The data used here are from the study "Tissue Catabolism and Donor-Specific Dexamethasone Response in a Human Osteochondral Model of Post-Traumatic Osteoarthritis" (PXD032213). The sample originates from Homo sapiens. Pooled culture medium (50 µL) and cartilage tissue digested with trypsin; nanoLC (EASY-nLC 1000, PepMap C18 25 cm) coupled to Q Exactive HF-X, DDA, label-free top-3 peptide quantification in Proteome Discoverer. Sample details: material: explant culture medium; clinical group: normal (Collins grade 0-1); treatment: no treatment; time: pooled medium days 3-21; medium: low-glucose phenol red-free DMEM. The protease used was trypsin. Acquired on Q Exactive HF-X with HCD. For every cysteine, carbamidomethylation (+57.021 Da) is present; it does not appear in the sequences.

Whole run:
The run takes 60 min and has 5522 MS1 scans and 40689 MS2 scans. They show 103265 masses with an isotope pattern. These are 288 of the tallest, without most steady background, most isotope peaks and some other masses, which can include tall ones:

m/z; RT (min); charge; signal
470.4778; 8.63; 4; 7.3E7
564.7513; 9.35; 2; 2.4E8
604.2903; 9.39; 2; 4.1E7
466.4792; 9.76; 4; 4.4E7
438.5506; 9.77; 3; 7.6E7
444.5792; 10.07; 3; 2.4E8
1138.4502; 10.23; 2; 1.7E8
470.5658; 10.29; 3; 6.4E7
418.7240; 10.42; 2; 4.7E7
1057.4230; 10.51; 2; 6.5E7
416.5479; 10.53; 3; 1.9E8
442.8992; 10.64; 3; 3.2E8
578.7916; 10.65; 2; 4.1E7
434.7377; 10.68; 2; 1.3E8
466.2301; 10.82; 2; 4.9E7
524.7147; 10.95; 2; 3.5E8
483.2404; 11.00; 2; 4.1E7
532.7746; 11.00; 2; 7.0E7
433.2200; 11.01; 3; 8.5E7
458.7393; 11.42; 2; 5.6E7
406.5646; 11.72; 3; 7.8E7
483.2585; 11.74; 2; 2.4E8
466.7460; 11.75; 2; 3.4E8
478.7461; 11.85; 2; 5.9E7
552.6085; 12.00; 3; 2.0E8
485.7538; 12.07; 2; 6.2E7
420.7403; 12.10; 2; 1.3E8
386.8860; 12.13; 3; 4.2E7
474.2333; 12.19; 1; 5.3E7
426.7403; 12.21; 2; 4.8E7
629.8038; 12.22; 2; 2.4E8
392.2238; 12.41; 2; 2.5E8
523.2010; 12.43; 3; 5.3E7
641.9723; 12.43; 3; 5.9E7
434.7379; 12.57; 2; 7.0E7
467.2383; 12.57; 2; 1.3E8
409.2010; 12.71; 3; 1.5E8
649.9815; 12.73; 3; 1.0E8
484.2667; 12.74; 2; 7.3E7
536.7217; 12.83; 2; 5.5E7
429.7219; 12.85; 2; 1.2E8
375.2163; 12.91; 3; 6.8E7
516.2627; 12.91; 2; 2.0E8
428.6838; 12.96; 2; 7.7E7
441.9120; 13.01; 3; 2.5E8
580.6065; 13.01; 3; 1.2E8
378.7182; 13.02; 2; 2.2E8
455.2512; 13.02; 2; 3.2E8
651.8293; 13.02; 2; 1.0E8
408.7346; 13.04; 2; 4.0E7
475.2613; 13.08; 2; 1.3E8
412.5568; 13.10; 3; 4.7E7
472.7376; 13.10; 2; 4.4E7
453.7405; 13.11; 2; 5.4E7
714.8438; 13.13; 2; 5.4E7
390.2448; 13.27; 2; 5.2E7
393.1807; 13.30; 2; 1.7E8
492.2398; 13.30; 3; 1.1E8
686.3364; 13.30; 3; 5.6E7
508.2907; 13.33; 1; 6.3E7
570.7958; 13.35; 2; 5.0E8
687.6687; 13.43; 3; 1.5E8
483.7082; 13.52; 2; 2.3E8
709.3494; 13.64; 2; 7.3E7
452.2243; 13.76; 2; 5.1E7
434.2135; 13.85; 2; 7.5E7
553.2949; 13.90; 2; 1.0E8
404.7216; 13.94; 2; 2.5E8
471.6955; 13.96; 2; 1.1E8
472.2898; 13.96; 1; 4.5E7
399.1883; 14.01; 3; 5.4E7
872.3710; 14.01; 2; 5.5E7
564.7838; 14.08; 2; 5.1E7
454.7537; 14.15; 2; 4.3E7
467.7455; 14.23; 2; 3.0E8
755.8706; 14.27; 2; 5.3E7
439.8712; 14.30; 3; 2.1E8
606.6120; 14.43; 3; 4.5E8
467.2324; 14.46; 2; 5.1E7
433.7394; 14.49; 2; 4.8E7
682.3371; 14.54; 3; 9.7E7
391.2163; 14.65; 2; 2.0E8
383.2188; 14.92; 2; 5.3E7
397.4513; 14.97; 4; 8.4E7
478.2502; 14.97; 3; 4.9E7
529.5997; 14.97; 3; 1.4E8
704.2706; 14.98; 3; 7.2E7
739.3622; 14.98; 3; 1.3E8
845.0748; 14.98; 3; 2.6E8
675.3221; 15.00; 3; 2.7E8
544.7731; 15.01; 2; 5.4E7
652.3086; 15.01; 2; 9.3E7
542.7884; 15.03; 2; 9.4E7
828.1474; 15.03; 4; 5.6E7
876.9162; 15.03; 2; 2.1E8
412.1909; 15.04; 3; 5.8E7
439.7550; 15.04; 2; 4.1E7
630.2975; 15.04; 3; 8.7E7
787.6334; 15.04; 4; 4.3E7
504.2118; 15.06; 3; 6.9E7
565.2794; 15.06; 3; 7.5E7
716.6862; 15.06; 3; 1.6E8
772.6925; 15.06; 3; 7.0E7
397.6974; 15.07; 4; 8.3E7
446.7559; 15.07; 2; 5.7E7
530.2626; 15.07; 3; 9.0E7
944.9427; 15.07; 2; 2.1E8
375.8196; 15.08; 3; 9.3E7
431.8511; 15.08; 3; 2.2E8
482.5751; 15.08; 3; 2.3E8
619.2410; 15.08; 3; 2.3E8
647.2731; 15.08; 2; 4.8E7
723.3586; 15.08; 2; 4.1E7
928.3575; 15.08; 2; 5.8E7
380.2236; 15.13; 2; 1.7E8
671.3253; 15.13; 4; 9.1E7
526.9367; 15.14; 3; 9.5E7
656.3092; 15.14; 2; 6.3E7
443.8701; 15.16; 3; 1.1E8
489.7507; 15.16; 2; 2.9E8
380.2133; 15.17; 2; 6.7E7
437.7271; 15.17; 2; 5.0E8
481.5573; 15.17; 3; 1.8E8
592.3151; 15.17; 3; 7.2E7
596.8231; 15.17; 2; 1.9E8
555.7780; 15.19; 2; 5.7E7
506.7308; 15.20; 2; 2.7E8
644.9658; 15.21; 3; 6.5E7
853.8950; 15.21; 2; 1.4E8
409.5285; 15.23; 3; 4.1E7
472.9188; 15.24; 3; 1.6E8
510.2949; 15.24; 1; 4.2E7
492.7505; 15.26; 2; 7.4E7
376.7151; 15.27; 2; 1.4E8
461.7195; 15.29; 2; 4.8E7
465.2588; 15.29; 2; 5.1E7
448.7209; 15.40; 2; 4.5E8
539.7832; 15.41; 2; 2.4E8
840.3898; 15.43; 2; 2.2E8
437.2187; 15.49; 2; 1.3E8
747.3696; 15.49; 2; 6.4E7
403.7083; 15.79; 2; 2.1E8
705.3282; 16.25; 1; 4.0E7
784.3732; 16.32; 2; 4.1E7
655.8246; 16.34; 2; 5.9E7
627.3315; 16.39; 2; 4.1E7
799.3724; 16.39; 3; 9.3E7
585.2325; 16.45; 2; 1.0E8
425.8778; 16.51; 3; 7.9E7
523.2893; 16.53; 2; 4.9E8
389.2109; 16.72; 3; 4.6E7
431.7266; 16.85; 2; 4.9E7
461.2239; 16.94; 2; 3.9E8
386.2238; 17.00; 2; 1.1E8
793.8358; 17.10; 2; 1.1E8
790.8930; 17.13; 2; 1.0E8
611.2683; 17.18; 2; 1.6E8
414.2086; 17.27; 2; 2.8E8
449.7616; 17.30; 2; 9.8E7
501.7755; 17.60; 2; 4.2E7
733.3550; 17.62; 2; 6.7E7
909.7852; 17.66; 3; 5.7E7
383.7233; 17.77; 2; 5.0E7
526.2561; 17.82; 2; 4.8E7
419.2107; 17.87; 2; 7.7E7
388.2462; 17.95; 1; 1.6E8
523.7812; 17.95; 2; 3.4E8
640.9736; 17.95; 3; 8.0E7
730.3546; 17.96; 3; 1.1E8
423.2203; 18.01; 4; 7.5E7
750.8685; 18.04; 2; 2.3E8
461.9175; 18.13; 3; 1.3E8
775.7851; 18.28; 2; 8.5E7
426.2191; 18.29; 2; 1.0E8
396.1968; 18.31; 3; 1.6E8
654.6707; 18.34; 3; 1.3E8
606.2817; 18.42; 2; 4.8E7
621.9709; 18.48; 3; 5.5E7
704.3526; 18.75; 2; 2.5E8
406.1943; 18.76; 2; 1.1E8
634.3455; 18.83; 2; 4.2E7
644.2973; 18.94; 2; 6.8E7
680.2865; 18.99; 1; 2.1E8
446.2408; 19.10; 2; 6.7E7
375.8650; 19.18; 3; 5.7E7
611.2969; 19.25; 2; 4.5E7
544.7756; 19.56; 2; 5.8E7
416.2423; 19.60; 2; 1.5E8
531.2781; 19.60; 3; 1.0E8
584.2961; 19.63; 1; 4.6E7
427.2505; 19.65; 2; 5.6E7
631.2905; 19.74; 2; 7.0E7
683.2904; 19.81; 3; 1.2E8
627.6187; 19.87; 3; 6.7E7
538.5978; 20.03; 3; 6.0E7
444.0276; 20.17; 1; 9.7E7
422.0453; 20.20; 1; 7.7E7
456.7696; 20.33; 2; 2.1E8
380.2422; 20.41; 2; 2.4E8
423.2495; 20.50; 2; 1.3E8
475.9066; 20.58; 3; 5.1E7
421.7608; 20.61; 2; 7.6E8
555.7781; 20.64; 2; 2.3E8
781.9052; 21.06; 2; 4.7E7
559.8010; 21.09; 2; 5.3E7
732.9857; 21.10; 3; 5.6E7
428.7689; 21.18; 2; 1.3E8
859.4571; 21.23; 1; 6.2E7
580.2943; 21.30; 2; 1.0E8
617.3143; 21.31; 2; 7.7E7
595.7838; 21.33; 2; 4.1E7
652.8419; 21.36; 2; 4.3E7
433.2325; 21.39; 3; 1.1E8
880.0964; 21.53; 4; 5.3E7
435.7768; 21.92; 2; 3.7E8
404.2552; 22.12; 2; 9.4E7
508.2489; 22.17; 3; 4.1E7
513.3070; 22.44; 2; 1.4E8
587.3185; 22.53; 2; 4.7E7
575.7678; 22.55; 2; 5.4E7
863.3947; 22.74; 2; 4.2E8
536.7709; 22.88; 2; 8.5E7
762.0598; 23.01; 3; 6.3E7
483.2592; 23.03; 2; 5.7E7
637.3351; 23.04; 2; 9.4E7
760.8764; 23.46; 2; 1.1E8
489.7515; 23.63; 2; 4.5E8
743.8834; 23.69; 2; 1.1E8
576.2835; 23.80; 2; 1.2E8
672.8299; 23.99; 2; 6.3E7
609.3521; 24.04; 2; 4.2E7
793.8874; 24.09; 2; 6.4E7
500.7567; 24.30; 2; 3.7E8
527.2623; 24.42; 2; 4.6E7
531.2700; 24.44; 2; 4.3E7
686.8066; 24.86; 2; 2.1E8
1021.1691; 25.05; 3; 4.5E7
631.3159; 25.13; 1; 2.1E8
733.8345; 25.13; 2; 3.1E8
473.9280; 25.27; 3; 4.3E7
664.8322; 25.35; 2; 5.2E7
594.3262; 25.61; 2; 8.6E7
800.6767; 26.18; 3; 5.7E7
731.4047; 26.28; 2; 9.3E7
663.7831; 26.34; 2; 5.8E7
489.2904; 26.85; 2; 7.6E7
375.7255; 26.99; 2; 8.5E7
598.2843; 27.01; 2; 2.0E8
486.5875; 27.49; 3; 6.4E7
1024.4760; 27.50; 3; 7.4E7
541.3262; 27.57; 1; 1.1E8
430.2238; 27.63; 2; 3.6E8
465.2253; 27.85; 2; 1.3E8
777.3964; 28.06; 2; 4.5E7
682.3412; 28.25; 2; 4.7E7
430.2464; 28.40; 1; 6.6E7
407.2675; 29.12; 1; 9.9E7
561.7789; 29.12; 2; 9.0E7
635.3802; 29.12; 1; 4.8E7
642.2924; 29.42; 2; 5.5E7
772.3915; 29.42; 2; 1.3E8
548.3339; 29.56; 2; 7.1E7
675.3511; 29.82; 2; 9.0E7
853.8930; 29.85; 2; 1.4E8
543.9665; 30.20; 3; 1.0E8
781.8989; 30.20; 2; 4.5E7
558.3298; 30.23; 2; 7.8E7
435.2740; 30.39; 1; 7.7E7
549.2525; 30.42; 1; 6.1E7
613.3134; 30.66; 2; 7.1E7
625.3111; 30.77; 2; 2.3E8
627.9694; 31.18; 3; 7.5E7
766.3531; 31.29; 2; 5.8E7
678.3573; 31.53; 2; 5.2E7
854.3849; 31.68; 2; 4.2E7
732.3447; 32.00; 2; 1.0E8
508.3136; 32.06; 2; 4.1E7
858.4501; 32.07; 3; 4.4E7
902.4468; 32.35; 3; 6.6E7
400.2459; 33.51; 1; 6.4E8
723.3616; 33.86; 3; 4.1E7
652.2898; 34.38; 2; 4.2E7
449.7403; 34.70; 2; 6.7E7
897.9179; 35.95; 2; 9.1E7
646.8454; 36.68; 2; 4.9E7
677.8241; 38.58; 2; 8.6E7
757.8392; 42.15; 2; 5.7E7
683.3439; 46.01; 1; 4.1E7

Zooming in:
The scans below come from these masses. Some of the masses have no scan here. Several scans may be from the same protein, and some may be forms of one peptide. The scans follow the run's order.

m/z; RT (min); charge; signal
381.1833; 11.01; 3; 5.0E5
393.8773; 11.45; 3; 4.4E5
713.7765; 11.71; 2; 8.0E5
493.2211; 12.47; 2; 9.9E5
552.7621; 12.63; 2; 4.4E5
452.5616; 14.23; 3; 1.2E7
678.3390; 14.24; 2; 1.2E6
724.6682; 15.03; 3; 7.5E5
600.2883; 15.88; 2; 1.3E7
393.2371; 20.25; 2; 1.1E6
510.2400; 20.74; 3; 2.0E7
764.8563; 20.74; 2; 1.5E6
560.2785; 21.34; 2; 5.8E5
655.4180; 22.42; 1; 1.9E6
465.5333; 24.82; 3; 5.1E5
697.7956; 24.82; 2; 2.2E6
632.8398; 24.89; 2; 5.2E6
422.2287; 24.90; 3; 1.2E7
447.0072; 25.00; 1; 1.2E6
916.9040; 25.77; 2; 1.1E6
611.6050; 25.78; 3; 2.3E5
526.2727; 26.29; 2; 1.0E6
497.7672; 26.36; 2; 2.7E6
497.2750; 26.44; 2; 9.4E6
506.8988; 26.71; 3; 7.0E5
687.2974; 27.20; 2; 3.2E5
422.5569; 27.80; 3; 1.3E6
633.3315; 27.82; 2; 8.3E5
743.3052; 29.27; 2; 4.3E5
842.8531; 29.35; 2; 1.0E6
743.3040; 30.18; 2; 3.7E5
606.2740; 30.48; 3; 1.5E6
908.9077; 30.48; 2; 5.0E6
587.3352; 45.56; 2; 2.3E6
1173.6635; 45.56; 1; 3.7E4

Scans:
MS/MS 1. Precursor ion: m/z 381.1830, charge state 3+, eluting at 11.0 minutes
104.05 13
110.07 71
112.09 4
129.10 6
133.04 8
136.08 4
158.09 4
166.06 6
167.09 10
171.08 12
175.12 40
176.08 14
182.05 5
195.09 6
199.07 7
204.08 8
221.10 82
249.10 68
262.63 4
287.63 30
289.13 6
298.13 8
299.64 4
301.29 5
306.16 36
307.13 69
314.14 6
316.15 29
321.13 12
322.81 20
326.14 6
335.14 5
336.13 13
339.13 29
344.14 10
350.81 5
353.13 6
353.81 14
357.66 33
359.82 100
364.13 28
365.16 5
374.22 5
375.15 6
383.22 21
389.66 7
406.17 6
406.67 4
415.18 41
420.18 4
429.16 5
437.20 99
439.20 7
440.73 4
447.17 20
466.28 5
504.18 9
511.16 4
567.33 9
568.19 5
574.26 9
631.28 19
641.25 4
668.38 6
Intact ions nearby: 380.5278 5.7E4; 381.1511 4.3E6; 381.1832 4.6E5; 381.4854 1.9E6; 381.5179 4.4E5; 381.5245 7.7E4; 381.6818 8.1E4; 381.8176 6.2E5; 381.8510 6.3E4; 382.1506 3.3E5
Sequences that fit:
  CTDPTTYKR (highly likely)
Matched peaks:
175.12 → y1
466.28 → y3
567.33 → y4
668.38 → y5
383.22 → y6^2+
440.73 → y7^2+
158.09 → y1-NH3
374.22 → y6-H2O^2+
133.04 → a1
112.09 → imm(R-NH3)
136.08 → imm(Y)

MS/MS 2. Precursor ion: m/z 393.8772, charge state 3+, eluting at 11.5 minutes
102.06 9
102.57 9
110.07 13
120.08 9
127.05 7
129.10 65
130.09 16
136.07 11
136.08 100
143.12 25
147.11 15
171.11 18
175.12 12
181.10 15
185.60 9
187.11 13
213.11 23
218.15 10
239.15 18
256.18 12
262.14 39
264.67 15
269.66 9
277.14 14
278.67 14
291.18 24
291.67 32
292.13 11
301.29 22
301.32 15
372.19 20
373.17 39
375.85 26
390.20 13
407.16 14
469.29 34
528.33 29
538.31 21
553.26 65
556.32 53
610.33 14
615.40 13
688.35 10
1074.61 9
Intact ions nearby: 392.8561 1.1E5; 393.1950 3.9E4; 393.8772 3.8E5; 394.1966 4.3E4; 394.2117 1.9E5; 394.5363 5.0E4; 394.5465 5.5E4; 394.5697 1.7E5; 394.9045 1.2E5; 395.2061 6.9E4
Sequences that fit:
  VRVNSAYQDK (almost certain)
Matched peaks:
147.11 → y1
262.14 → y2
390.20 → y3
553.26 → y4
277.14 → y4^2+
256.18 → b2
469.29 → b4
556.32 → b5
278.67 → b5^2+
129.10 → y1-H2O
130.09 → y1-NH3
372.19 → y3-H2O
373.17 → y3-NH3
239.15 → b2-NH3
538.31 → b5-H2O
269.66 → b5-H2O^2+
610.33 → b6-NH3
528.33 → a5
292.13 → internal YQ
407.16 → internal YQD
136.08 → imm(Y)

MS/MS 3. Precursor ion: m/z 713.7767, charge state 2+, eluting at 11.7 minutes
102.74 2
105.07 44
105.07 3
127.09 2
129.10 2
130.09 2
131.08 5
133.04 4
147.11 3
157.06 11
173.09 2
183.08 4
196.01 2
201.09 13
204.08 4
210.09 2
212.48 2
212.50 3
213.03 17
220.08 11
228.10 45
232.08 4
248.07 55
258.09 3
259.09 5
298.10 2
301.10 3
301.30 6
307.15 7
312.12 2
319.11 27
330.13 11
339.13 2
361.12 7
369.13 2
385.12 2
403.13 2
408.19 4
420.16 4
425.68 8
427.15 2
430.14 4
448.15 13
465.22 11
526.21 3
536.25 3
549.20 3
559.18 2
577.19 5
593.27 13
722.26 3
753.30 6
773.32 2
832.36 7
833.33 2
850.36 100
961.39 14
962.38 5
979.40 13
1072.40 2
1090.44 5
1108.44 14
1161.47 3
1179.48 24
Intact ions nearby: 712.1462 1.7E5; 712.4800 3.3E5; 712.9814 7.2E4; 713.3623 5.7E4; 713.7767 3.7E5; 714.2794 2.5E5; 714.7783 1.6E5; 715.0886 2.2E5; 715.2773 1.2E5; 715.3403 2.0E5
Sequences that fit:
  SCAEEPCGAGTCK (almost certain)
Matched peaks:
147.11 → y1
307.15 → y2
408.19 → y3
465.22 → y4
536.25 → y5
593.27 → y6
753.30 → y7
850.36 → y8
425.68 → y8^2+
979.40 → y9
1108.44 → y10
1179.48 → y11
248.07 → b2
319.11 → b3
448.15 → b4
577.19 → b5
129.10 → y1-H2O
130.09 → y1-NH3
833.33 → y8-NH3
961.39 → y9-H2O
962.38 → y9-NH3
1090.44 → y10-H2O
1161.47 → y11-H2O
301.10 → b3-H2O
430.14 → b4-H2O
559.18 → b5-H2O
220.08 → a2
420.16 → a4
549.20 → a5
173.09 → internal AE-CO
183.08 → internal AE-H2O
201.09 → internal AE
204.08 → internal CA-CO
232.08 → internal CA
258.09 → internal PC
259.09 → internal EE
312.12 → internal AEE-H2O
330.13 → internal AEE
361.12 → internal CAE
133.04 → imm(C(cam))

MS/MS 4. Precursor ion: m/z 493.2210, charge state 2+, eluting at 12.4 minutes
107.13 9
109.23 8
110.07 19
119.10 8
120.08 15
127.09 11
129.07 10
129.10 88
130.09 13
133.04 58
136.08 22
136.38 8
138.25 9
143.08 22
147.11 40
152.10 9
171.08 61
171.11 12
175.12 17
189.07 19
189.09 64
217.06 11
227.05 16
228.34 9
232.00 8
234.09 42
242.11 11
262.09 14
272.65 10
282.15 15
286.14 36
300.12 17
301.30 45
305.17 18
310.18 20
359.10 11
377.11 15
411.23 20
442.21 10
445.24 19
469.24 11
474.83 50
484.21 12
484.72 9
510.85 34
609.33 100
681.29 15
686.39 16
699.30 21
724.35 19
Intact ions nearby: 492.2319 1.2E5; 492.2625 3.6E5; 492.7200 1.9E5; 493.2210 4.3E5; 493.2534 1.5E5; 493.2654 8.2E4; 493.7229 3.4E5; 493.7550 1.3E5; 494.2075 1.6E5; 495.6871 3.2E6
Relative to scan 1, this peptide measures about 156.10 Da lighter. Shifted by that mass, divided by the ion's charge: scan 1's y3 to 310.18 (y2 here), y4 to 411.23 (y3 here), y6^2+ to 305.17 (y5^2+ here).
Sequences that fit:
  CTDPTTYK (almost certain)
Matched peaks:
147.11 → y1
310.18 → y2
411.23 → y3
609.33 → y5
305.17 → y5^2+
724.35 → y6
262.09 → b2
377.11 → b3
129.10 → y1-H2O
130.09 → y1-NH3
359.10 → b3-H2O
133.04 → a1
234.09 → a2
484.21 → precursor-H2O^2+
136.08 → imm(Y)

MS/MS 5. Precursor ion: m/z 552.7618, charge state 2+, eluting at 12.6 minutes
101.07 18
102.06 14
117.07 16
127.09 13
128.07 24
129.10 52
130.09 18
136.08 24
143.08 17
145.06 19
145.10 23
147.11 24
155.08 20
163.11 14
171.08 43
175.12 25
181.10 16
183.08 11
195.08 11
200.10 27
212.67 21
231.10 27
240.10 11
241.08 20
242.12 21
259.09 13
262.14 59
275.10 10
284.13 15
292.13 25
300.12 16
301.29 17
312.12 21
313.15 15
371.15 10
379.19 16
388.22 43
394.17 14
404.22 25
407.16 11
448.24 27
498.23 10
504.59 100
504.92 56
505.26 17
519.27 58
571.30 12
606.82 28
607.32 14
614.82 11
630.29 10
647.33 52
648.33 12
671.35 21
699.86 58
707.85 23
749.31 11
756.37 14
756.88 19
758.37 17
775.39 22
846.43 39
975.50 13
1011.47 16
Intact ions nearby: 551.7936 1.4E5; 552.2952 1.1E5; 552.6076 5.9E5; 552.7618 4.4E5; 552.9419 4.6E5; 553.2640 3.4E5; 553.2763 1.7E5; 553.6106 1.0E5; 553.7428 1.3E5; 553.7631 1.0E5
Sequences that fit:
  EEAQQACLR (almost certain)
Matched peaks:
175.12 → y1
448.24 → y3
519.27 → y4
647.33 → y5
775.39 → y6
846.43 → y7
259.09 → b2
758.37 → y6-NH3
241.08 → b2-H2O
312.12 → b3-H2O
102.06 → a1
231.10 → a2
101.07 → imm(Q)

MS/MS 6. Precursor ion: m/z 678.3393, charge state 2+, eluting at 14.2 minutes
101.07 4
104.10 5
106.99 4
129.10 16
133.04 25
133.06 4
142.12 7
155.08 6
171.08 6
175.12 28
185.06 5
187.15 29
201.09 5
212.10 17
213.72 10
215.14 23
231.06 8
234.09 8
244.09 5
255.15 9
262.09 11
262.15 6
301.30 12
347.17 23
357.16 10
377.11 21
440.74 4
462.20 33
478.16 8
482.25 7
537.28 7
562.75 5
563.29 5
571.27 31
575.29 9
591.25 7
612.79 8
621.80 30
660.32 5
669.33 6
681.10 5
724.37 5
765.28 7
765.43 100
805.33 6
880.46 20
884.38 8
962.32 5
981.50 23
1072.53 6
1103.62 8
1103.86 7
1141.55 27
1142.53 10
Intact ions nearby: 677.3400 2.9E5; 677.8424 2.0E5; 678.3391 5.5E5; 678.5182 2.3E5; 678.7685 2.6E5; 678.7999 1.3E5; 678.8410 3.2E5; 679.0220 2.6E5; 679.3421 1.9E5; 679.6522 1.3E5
Sequences that fit:
  ITCTDPTTYKR (almost certain)
Matched peaks:
175.12 → y1
765.43 → y6
880.46 → y7
440.74 → y7^2+
981.50 → y8
1141.55 → y9
571.27 → y9^2+
621.80 → y10^2+
215.14 → b2
591.25 → b5
482.25 → y8-H2O^2+
612.79 → y10-H2O^2+
357.16 → b3-H2O
187.15 → a2
669.33 → precursor-H2O^2+
234.09 → internal TC-CO
262.09 → internal TC
377.11 → internal CTD
478.16 → internal TCTD
133.04 → imm(C(cam))

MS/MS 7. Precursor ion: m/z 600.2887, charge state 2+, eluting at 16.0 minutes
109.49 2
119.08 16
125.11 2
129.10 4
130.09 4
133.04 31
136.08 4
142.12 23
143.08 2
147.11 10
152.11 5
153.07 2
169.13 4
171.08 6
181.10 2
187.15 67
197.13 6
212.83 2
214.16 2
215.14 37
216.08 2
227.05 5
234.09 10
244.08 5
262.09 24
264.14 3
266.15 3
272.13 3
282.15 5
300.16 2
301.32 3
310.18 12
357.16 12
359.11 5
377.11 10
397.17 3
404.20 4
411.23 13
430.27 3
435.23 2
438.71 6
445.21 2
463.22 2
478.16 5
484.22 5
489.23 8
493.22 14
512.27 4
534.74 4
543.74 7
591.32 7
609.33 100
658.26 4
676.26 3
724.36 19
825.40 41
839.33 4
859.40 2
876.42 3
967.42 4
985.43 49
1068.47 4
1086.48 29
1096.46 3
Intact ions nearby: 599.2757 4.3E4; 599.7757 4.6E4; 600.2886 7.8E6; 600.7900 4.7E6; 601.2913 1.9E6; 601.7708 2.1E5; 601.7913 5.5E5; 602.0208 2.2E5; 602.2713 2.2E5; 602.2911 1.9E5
Relative to scan 6, the neutral mass is about 156.10 Da lighter. The peaks in common include scan 6's b2. Shifted by that mass, divided by the ion's charge: scan 6's y6 to 609.33 (y5 here), y7 to 724.36 (y6 here), y8 to 825.40 (y7 here), y9 to 985.43 (y8 here), y9^2+ to 493.22 (y8^2+ here).
Sequences that fit:
  ITCTDPTTYK (almost certain)
Matched peaks:
147.11 → y1
310.18 → y2
411.23 → y3
512.27 → y4
609.33 → y5
724.36 → y6
825.40 → y7
985.43 → y8
493.22 → y8^2+
1086.48 → y9
543.74 → y9^2+
215.14 → b2
129.10 → y1-H2O
130.09 → y1-NH3
591.32 → y5-H2O
404.20 → y7-H2O^2+
967.42 → y8-H2O
484.22 → y8-H2O^2+
1068.47 → y9-H2O
534.74 → y9-H2O^2+
197.13 → b2-H2O
357.16 → b3-H2O
187.15 → a2
234.09 → internal TC-CO
244.08 → internal TC-H2O
262.09 → internal TC
282.15 → internal PTT-H2O
300.16 → internal PTT
359.11 → internal CTD-H2O
377.11 → internal CTD
463.22 → internal PTTY
478.16 → internal TCTD
133.04 → imm(C(cam))
136.08 → imm(Y)

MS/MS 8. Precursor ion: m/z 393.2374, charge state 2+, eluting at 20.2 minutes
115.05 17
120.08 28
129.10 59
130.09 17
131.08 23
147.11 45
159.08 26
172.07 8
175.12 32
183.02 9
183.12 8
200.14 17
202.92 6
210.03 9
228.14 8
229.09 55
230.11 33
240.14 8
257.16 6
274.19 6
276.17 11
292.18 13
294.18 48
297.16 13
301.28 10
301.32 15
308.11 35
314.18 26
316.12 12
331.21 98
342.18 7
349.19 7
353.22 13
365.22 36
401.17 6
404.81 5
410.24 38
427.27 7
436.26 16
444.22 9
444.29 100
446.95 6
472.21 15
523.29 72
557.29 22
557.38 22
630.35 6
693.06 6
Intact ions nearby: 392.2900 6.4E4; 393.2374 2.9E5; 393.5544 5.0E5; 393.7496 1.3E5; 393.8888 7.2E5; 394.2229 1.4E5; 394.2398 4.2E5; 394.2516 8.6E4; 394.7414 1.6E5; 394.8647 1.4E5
Sequences that fit:
  GGNLLGVR (almost certain)
Matched peaks:
175.12 → y1
274.19 → y2
331.21 → y3
444.29 → y4
557.38 → y5
115.05 → b2
229.09 → b3
342.18 → b4
257.16 → y2-NH3
314.18 → y3-NH3
427.27 → y4-NH3

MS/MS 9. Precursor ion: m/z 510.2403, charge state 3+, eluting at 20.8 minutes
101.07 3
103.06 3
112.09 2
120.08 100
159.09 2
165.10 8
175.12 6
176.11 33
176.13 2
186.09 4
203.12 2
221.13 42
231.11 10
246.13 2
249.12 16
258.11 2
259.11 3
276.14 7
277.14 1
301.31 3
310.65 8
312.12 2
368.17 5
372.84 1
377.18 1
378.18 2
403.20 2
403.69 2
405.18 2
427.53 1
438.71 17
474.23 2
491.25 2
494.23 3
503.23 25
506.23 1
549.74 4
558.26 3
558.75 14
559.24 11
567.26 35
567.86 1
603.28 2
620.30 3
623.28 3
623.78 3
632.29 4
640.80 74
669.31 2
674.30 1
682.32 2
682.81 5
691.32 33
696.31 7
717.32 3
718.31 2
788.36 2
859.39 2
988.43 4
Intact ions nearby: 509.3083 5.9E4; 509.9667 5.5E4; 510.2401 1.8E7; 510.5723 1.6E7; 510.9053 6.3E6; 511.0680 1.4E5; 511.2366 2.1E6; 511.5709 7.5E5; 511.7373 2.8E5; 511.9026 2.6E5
Sequences that fit:
  FTFQEAANECRR (almost certain)
Matched peaks:
175.12 → y1
491.25 → y3
246.13 → y3^2+
620.30 → y4
310.65 → y4^2+
403.20 → y6^2+
438.71 → y7^2+
503.23 → y8^2+
567.26 → y9^2+
640.80 → y10^2+
427.53 → y10^3+
691.32 → y11^2+
249.12 → b2
474.23 → y3-NH3
603.28 → y4-NH3
717.32 → y5-NH3
859.39 → y7-NH3
988.43 → y8-NH3
494.23 → y8-H2O^2+
558.26 → y9-H2O^2+
558.75 → y9-NH3^2+
682.32 → y11-H2O^2+
682.81 → y11-NH3^2+
231.11 → b2-H2O
378.18 → b3-H2O
221.13 → a2
258.11 → internal QE
276.14 → internal FQ
377.18 → internal TFQ
405.18 → internal FQE
506.23 → internal TFQE
101.07 → imm(Q)
112.09 → imm(R-NH3)
120.08 → imm(F)
176.13 → y1 isotope

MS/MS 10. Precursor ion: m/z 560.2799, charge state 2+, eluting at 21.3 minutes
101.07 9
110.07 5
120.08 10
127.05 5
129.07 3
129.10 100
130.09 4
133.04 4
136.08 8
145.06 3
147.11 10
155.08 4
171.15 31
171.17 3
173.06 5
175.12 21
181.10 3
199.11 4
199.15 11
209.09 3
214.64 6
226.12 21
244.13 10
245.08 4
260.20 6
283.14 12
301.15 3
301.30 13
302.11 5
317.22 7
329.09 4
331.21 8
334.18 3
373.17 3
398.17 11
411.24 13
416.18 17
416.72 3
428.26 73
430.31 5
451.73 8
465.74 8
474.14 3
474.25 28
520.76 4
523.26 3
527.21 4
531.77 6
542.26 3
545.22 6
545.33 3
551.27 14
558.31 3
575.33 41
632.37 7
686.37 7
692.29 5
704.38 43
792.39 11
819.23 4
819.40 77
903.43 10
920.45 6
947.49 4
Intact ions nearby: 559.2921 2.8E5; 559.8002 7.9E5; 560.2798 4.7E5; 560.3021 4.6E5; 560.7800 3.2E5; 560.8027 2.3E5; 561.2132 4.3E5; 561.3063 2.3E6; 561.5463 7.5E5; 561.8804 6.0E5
Sequences that fit:
  GDKDEFPGVR (almost certain)
Matched peaks:
175.12 → y1
331.21 → y3
428.26 → y4
575.33 → y5
704.38 → y6
819.40 → y7
947.49 → y8
474.25 → y8^2+
531.77 → y9^2+
173.06 → b2
301.15 → b3
416.18 → b4
545.22 → b5
692.29 → b6
411.24 → y4-NH3
558.31 → y5-NH3
686.37 → y6-H2O
465.74 → y8-NH3^2+
523.26 → y9-NH3^2+
283.14 → b3-H2O
398.17 → b4-H2O
527.21 → b5-H2O
145.06 → a2
551.27 → precursor-H2O^2+
155.08 → internal PG
244.13 → internal DK
245.08 → internal DE
373.17 → internal KDE
120.08 → imm(F)

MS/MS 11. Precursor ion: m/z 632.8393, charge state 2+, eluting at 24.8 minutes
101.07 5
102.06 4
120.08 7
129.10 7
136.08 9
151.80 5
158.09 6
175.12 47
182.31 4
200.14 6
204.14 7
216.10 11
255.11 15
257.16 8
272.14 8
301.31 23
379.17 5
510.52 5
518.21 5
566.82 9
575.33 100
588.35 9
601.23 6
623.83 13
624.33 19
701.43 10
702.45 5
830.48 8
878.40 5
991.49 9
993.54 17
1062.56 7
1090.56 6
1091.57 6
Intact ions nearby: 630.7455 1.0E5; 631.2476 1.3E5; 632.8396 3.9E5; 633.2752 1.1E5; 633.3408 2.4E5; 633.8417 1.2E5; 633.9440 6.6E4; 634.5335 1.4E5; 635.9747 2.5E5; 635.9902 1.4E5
Sequences that fit:
  DRYEINSLVR (almost certain)
Matched peaks:
175.12 → y1
588.35 → y5
701.43 → y6
830.48 → y7
993.54 → y8
575.33 → y9^2+
272.14 → b2
878.40 → b7
991.49 → b8
1090.56 → b9
158.09 → y1-NH3
257.16 → y2-NH3
255.11 → b2-NH3
1062.56 → a9
623.83 → precursor-H2O^2+
624.33 → precursor-NH3^2+
102.06 → imm(E)
136.08 → imm(Y)

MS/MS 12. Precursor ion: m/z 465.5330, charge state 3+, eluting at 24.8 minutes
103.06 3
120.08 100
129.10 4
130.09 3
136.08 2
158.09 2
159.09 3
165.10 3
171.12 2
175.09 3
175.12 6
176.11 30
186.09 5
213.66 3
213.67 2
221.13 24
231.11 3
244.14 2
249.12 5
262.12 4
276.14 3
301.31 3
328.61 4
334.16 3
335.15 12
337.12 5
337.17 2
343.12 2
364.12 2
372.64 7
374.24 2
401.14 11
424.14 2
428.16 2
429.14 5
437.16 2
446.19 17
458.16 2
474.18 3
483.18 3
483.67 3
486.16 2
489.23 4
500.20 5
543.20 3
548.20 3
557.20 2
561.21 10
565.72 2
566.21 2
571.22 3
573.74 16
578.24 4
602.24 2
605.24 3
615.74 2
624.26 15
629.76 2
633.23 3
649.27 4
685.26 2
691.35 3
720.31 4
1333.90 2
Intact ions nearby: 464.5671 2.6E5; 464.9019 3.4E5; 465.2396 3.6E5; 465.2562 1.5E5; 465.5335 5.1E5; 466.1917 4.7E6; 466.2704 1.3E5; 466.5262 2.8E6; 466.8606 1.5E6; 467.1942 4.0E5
Compared with scan 9, the neutral mass is about 134.12 Da lighter. Shared peaks include scan 9's b2 and y1. Moved by the same mass, divided by the ion's charge: scan 9's y9^2+ to 500.20 (y8^2+ here), y10^2+ to 573.74 (y9^2+ here), y11^2+ to 624.26 (y10^2+ here).
Sequences that fit:
  FTFQEAANECR and a sodium ion in place of a proton (+21.982 Da), position not fixed by the fragments (highly likely)
Matched peaks:
175.12 → y1
335.15 → y2
578.24 → y4
649.27 → y5
720.31 → y6
500.20 → y8^2+
573.74 → y9^2+
624.26 → y10^2+
249.12 → b2
158.09 → y1-NH3
446.19 → y3-H2O
561.21 → y4-NH3
615.74 → y10-NH3^2+
231.11 → b2-H2O
221.13 → a2
276.14 → internal FQ
120.08 → imm(F)

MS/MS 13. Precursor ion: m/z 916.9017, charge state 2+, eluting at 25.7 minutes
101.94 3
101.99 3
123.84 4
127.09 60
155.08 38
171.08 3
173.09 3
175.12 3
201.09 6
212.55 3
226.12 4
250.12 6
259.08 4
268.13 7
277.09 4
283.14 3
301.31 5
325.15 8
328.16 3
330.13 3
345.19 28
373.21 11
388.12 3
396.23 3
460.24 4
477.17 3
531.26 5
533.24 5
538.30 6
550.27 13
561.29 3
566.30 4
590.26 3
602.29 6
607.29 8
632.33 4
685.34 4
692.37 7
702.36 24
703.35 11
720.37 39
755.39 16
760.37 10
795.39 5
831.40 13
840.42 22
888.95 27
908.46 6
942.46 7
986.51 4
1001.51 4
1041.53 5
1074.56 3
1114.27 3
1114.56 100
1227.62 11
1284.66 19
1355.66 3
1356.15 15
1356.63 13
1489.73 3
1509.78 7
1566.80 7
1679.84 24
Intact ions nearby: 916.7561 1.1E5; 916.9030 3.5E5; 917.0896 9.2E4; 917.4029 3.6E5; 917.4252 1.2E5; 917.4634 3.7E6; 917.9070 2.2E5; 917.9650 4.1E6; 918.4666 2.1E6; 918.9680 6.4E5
Sequences that fit:
  AEEM(ox)EGEVFYATSPEK (highly likely)
Matched peaks:
373.21 → y3
460.24 → y4
561.29 → y5
632.33 → y6
795.39 → y7
942.46 → y8
1041.53 → y9
1356.63 → y12
201.09 → b2
330.13 → b3
477.17 → b4
173.09 → a2

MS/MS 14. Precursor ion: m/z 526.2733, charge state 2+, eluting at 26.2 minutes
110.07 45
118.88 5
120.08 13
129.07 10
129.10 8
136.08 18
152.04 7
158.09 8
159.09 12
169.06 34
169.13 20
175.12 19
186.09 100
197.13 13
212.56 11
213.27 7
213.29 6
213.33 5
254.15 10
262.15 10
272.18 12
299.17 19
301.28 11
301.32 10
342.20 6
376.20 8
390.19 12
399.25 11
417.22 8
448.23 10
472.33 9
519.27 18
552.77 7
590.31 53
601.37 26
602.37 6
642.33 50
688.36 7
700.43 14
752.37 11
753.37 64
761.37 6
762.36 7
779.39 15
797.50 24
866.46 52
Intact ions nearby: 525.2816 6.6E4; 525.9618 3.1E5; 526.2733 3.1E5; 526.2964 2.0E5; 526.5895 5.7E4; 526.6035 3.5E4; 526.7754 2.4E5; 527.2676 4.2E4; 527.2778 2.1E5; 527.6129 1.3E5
Sequences that fit:
  GQLYAAWSR (almost certain)
Matched peaks:
175.12 → y1
262.15 → y2
448.23 → y3
519.27 → y4
590.31 → y5
753.37 → y6
866.46 → y7
186.09 → b2
299.17 → b3
169.06 → b2-NH3
158.09 → a2
136.08 → imm(Y)
159.09 → imm(W)

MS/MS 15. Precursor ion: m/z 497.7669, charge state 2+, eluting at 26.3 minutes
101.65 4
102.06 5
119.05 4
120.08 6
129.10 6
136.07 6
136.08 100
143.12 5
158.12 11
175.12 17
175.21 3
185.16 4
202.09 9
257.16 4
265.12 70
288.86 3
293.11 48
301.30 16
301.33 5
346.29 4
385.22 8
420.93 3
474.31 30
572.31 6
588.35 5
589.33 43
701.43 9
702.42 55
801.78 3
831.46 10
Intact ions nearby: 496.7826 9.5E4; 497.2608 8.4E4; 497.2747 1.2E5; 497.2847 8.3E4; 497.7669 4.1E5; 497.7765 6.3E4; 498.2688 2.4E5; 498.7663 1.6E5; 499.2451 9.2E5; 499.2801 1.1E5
Sequences that fit:
  YEIN(deam)SLVR (almost certain)
Matched peaks:
175.12 → y1
474.31 → y4
589.33 → y5
702.42 → y6
831.46 → y7
293.11 → b2
257.16 → y2-NH3
572.31 → y5-NH3
265.12 → a2
102.06 → imm(E)
136.08 → imm(Y)

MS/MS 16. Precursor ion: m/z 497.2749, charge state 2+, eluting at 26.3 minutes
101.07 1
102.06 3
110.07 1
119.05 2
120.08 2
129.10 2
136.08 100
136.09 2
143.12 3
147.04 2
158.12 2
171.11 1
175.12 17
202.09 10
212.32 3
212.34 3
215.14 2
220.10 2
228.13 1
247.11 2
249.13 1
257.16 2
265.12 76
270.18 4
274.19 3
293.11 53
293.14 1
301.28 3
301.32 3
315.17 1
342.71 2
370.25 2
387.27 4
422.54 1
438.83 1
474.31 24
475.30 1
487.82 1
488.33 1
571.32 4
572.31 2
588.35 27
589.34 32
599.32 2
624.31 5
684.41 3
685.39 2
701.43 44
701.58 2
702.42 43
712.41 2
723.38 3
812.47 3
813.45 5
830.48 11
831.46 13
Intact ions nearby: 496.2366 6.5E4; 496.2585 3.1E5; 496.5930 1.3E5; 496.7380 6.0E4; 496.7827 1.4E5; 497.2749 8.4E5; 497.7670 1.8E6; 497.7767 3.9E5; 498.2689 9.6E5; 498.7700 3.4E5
Relative to scan 15, the neutral mass is about 0.98 Da lighter. Recurring here: that scan's b2, y1 and y4. Shifted by that mass: that scan's y5 to 588.35, y6 to 701.43, y7 to 830.48.
Sequences that fit:
  YEINSLVR (almost certain)
Matched peaks:
175.12 → y1
274.19 → y2
387.27 → y3
474.31 → y4
588.35 → y5
701.43 → y6
830.48 → y7
293.11 → b2
257.16 → y2-NH3
370.25 → y3-NH3
571.32 → y5-NH3
684.41 → y6-NH3
342.71 → y6-NH3^2+
812.47 → y7-H2O
813.45 → y7-NH3
265.12 → a2
228.13 → internal IN
315.17 → internal INS
102.06 → imm(E)
136.08 → imm(Y)

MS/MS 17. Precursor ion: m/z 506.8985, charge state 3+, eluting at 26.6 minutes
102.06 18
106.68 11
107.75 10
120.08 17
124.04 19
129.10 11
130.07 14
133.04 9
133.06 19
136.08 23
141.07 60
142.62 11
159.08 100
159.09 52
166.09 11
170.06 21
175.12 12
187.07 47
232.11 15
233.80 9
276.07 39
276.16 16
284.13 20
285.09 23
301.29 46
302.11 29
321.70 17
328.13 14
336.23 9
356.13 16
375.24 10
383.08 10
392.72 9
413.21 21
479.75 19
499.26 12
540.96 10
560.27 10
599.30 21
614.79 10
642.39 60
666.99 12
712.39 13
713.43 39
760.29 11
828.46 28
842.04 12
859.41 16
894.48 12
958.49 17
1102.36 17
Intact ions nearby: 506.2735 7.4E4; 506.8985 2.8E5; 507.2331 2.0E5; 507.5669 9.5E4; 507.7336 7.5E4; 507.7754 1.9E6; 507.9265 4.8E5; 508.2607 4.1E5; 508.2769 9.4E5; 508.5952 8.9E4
Sequences that fit:
  GEDCVVM(ox)IWHEK (almost certain)
Matched peaks:
276.16 → y2
413.21 → y3
599.30 → y4
712.39 → y5
859.41 → y6
958.49 → y7
479.75 → y7^2+
187.07 → b2
129.10 → y1-H2O
130.07 → y2-NH3^2+
159.08 → a2
102.06 → imm(E)
133.04 → imm(C(cam))
159.09 → imm(W)

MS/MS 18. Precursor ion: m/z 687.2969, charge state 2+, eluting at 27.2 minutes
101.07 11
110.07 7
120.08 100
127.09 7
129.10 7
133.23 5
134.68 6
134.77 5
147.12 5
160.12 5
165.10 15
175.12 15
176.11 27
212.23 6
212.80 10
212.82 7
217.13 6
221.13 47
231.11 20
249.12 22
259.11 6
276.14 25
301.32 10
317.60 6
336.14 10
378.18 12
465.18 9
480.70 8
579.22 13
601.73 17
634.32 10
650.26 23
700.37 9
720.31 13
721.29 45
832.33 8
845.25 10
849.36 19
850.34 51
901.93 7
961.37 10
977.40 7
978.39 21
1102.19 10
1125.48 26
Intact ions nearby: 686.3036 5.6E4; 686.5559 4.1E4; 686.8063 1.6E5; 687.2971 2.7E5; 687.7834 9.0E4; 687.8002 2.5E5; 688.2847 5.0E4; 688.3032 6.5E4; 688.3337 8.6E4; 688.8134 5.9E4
Sequences that fit:
  FTFQEAAN(deam)ECR (highly likely)
Matched peaks:
175.12 → y1
579.22 → y4
650.26 → y5
721.29 → y6
850.34 → y7
978.39 → y8
1125.48 → y9
249.12 → b2
832.33 → y7-H2O
961.37 → y8-NH3
480.70 → y8-H2O^2+
231.11 → b2-H2O
378.18 → b3-H2O
221.13 → a2
276.14 → internal FQ
101.07 → imm(Q)
120.08 → imm(F)

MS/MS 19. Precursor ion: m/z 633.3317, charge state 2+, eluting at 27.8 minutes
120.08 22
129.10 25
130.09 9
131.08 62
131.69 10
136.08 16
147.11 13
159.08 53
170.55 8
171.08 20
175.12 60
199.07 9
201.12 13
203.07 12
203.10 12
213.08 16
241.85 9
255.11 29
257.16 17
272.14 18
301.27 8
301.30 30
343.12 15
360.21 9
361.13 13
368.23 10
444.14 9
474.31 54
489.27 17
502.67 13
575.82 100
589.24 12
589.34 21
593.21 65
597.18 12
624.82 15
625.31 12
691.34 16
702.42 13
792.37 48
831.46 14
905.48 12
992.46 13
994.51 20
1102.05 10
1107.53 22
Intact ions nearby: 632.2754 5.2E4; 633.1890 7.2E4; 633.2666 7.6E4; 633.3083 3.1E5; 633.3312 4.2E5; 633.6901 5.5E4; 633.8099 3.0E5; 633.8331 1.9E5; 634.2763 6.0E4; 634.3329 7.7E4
Relative to scan 11, this peptide measures about 0.98 Da heavier. Shared peaks include scan 11's b2 and y1. Moved by the same mass: that scan's b8 to 992.46, y5 to 589.34, y6 to 702.42, y7 to 831.46, y8 to 994.51.
Sequences that fit:
  DRYEIN(deam)SLVR (almost certain)
Matched peaks:
175.12 → y1
474.31 → y4
589.34 → y5
702.42 → y6
831.46 → y7
994.51 → y8
575.82 → y9^2+
272.14 → b2
992.46 → b8
257.16 → y2-NH3
255.11 → b2-NH3
624.82 → precursor-NH3^2+
136.08 → imm(Y)

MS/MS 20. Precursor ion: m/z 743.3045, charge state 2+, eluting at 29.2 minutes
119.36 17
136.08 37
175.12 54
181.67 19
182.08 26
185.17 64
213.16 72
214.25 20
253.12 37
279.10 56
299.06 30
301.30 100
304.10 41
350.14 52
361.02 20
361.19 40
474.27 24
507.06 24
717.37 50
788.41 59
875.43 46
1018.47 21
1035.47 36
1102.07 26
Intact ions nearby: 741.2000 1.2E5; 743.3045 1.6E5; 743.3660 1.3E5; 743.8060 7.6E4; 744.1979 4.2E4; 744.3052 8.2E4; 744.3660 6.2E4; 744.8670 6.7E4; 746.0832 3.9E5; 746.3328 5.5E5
Sequences that fit:
  GMDM(ox)CSAGWLADR (almost certain)
Matched peaks:
175.12 → y1
361.19 → y3
474.27 → y4
717.37 → y6
788.41 → y7
875.43 → y8
1035.47 → y9
304.10 → b3
1018.47 → y9-NH3

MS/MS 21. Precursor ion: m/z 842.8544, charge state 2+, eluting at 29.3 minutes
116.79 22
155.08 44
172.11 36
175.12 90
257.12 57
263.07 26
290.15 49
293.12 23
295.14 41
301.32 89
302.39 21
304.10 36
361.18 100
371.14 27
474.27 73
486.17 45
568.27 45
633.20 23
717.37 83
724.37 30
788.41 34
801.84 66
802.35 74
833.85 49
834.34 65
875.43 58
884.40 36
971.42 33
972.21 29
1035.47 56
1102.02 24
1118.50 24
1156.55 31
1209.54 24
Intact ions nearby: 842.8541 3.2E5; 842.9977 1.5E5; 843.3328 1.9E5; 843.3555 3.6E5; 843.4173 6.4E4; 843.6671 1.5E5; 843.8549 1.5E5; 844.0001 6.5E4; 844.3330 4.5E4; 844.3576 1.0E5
Against scan 20, this peptide measures about 199.10 Da heavier. The peaks in common include that scan's y1, y3, y4, y6, y7, y8 and y9.
Sequences that fit:
  QAGMDM(ox)CSAGWLADR (almost certain)
Matched peaks:
175.12 → y1
290.15 → y2
361.18 → y3
474.27 → y4
717.37 → y6
788.41 → y7
875.43 → y8
1035.47 → y9
257.12 → b3
1118.50 → y10-CH4SO
371.14 → b4-NH3
486.17 → b5-NH3
633.20 → b6-NH3
172.11 → a2
833.85 → precursor-H2O^2+
834.34 → precursor-NH3^2+
263.07 → internal DM(ox)
304.10 → internal GMD

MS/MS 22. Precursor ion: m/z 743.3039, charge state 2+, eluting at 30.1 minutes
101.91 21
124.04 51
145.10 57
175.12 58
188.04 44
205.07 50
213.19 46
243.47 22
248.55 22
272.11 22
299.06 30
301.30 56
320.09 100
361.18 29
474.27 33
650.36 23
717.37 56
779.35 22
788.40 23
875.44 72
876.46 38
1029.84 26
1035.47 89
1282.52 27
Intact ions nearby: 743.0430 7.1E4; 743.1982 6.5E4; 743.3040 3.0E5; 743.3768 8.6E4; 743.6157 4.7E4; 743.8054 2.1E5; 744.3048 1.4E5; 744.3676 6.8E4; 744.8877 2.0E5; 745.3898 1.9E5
Same precursor as scan 20. A modification may sit on another residue here, which would move the fragments between the two sites. Recurring here: scan 20's y1, y3, y4, y6, y7, y8 and y9.
Sequences that fit:
  GM(ox)DMCSAGWLADR (almost certain)
Matched peaks:
175.12 → y1
361.18 → y3
474.27 → y4
717.37 → y6
788.40 → y7
875.44 → y8
1035.47 → y9
205.07 → b2
320.09 → b3

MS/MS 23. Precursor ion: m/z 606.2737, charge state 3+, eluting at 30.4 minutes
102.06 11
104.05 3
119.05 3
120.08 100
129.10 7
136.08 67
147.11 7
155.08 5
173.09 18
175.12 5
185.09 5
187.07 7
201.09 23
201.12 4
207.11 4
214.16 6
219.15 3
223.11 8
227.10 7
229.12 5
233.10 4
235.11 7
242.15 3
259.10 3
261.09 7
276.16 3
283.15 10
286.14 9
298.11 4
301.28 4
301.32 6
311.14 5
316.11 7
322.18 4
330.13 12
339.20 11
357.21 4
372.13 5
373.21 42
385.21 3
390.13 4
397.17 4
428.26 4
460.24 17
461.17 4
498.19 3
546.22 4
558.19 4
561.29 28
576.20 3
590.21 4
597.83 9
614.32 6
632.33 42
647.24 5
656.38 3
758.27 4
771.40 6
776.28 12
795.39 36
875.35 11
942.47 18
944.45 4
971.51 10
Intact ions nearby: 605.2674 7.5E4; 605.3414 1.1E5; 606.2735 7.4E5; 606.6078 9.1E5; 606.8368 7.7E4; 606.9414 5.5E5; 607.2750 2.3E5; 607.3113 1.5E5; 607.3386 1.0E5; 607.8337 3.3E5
Against scan 13, the neutral mass is about 15.99 Da lighter. Shared peaks include that scan's b2, b3, y3, y4, y5, y6, y7 and y8. Shifted by that mass: that scan's b4 to 461.17.
Sequences that fit:
  AEEMEGEVFYATSPEK (almost certain)
Matched peaks:
147.11 → y1
276.16 → y2
373.21 → y3
460.24 → y4
561.29 → y5
632.33 → y6
795.39 → y7
942.47 → y8
201.09 → b2
330.13 → b3
461.17 → b4
590.21 → b5
647.24 → b6
776.28 → b7
875.35 → b8
129.10 → y1-H2O
614.32 → y6-H2O
758.27 → b7-H2O
173.09 → a2
185.09 → internal SP
187.07 → internal EG
201.12 → internal EV-CO
207.11 → internal YA-CO
227.10 → internal PE
229.12 → internal EV
233.10 → internal EM-CO
235.11 → internal YA
259.10 → internal EE
261.09 → internal EM
283.15 → internal FY-CO
286.14 → internal GEV
298.11 → internal EGE-H2O
311.14 → internal FY
316.11 → internal EGE
102.06 → imm(E)
104.05 → imm(M)
120.08 → imm(F)
136.08 → imm(Y)

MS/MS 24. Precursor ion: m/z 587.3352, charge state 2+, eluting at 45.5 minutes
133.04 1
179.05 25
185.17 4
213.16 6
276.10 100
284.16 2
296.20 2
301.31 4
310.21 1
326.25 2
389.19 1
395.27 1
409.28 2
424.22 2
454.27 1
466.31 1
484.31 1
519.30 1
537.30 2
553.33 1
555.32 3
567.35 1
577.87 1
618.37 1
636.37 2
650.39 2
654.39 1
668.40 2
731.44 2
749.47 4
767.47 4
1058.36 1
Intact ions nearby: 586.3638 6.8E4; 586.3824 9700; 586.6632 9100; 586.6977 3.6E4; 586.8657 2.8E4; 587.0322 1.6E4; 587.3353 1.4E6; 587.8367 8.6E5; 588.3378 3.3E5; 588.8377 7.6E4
Sequences that fit:
  VLLGTSLTIPC (almost certain)
Matched peaks:
179.05 → y1
276.10 → y2
389.19 → y3
213.16 → b2
326.25 → b3
484.31 → b5
466.31 → b5-H2O
553.33 → b6-H2O
767.47 → b8-H2O
185.17 → a2
133.04 → imm(C(cam))

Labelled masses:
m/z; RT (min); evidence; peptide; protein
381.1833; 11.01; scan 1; CTDPTTYKR; ACAN
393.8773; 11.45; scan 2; VRVNSAYQDK; ACAN
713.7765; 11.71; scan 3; SCAEEPCGAGTCK; ACAN
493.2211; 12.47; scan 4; CTDPTTYK; ACAN
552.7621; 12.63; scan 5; EEAQQACLR; ACAN
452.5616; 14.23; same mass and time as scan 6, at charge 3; ITCTDPTTYKR; ACAN
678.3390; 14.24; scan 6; ITCTDPTTYKR; ACAN
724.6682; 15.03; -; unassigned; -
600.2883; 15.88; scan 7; ITCTDPTTYK; ACAN
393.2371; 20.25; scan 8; GGNLLGVR; ACAN
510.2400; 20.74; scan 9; FTFQEAANECRR; ACAN
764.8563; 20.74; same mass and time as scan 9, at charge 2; FTFQEAANECRR; ACAN
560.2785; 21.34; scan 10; GDKDEFPGVR; ACAN
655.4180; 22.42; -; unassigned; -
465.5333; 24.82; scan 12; FTFQEAANECR with a sodium ion in place of a proton (+21.982 Da) (unlocalised); ACAN
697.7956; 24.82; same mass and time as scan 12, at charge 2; FTFQEAANECR and a sodium ion in place of a proton (+21.982 Da), position not fixed by the fragments; ACAN
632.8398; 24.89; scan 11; DRYEINSLVR; ACAN
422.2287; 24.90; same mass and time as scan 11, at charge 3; DRYEINSLVR; ACAN
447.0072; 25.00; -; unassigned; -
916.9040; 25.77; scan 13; AEEM(ox)EGEVFYATSPEK; ACAN
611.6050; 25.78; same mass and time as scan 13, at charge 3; AEEM(ox)EGEVFYATSPEK; ACAN
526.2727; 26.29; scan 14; GQLYAAWSR; ACAN
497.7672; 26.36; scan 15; YEIN(deam)SLVR; ACAN
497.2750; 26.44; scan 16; YEINSLVR; ACAN
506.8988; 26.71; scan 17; GEDCVVM(ox)IWHEK; ACAN
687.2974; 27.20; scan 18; FTFQEAAN(deam)ECR; ACAN
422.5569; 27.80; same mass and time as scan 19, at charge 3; DRYEIN(deam)SLVR; ACAN
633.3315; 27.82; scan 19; DRYEIN(deam)SLVR; ACAN
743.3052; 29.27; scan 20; GMDM(ox)CSAGWLADR; ACAN
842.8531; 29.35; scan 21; QAGMDM(ox)CSAGWLADR; ACAN
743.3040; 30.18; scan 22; GM(ox)DMCSAGWLADR; ACAN
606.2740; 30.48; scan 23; AEEMEGEVFYATSPEK; ACAN
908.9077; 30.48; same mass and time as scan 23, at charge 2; AEEMEGEVFYATSPEK; ACAN
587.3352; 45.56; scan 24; VLLGTSLTIPC; ACAN
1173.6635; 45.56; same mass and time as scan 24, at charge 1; VLLGTSLTIPC; ACAN

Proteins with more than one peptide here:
- Scans 1, 2, 3, 4, 5, 6, 7, 8, 9, 10, 11, 12, 13, 14, 15, 16, 17, 18, 19, 20, 21, 22, 23 and 24: 19 peptides of Aggrecan core protein (ACAN, P16112). These scans cover residues 41-51, 94-103, 222-231, 248-275, 291-305, 319-326, 494-502, 609-617, 2282-2294, 2413-2424, 2464-2473 and 2501-2511 of its 2530 residues.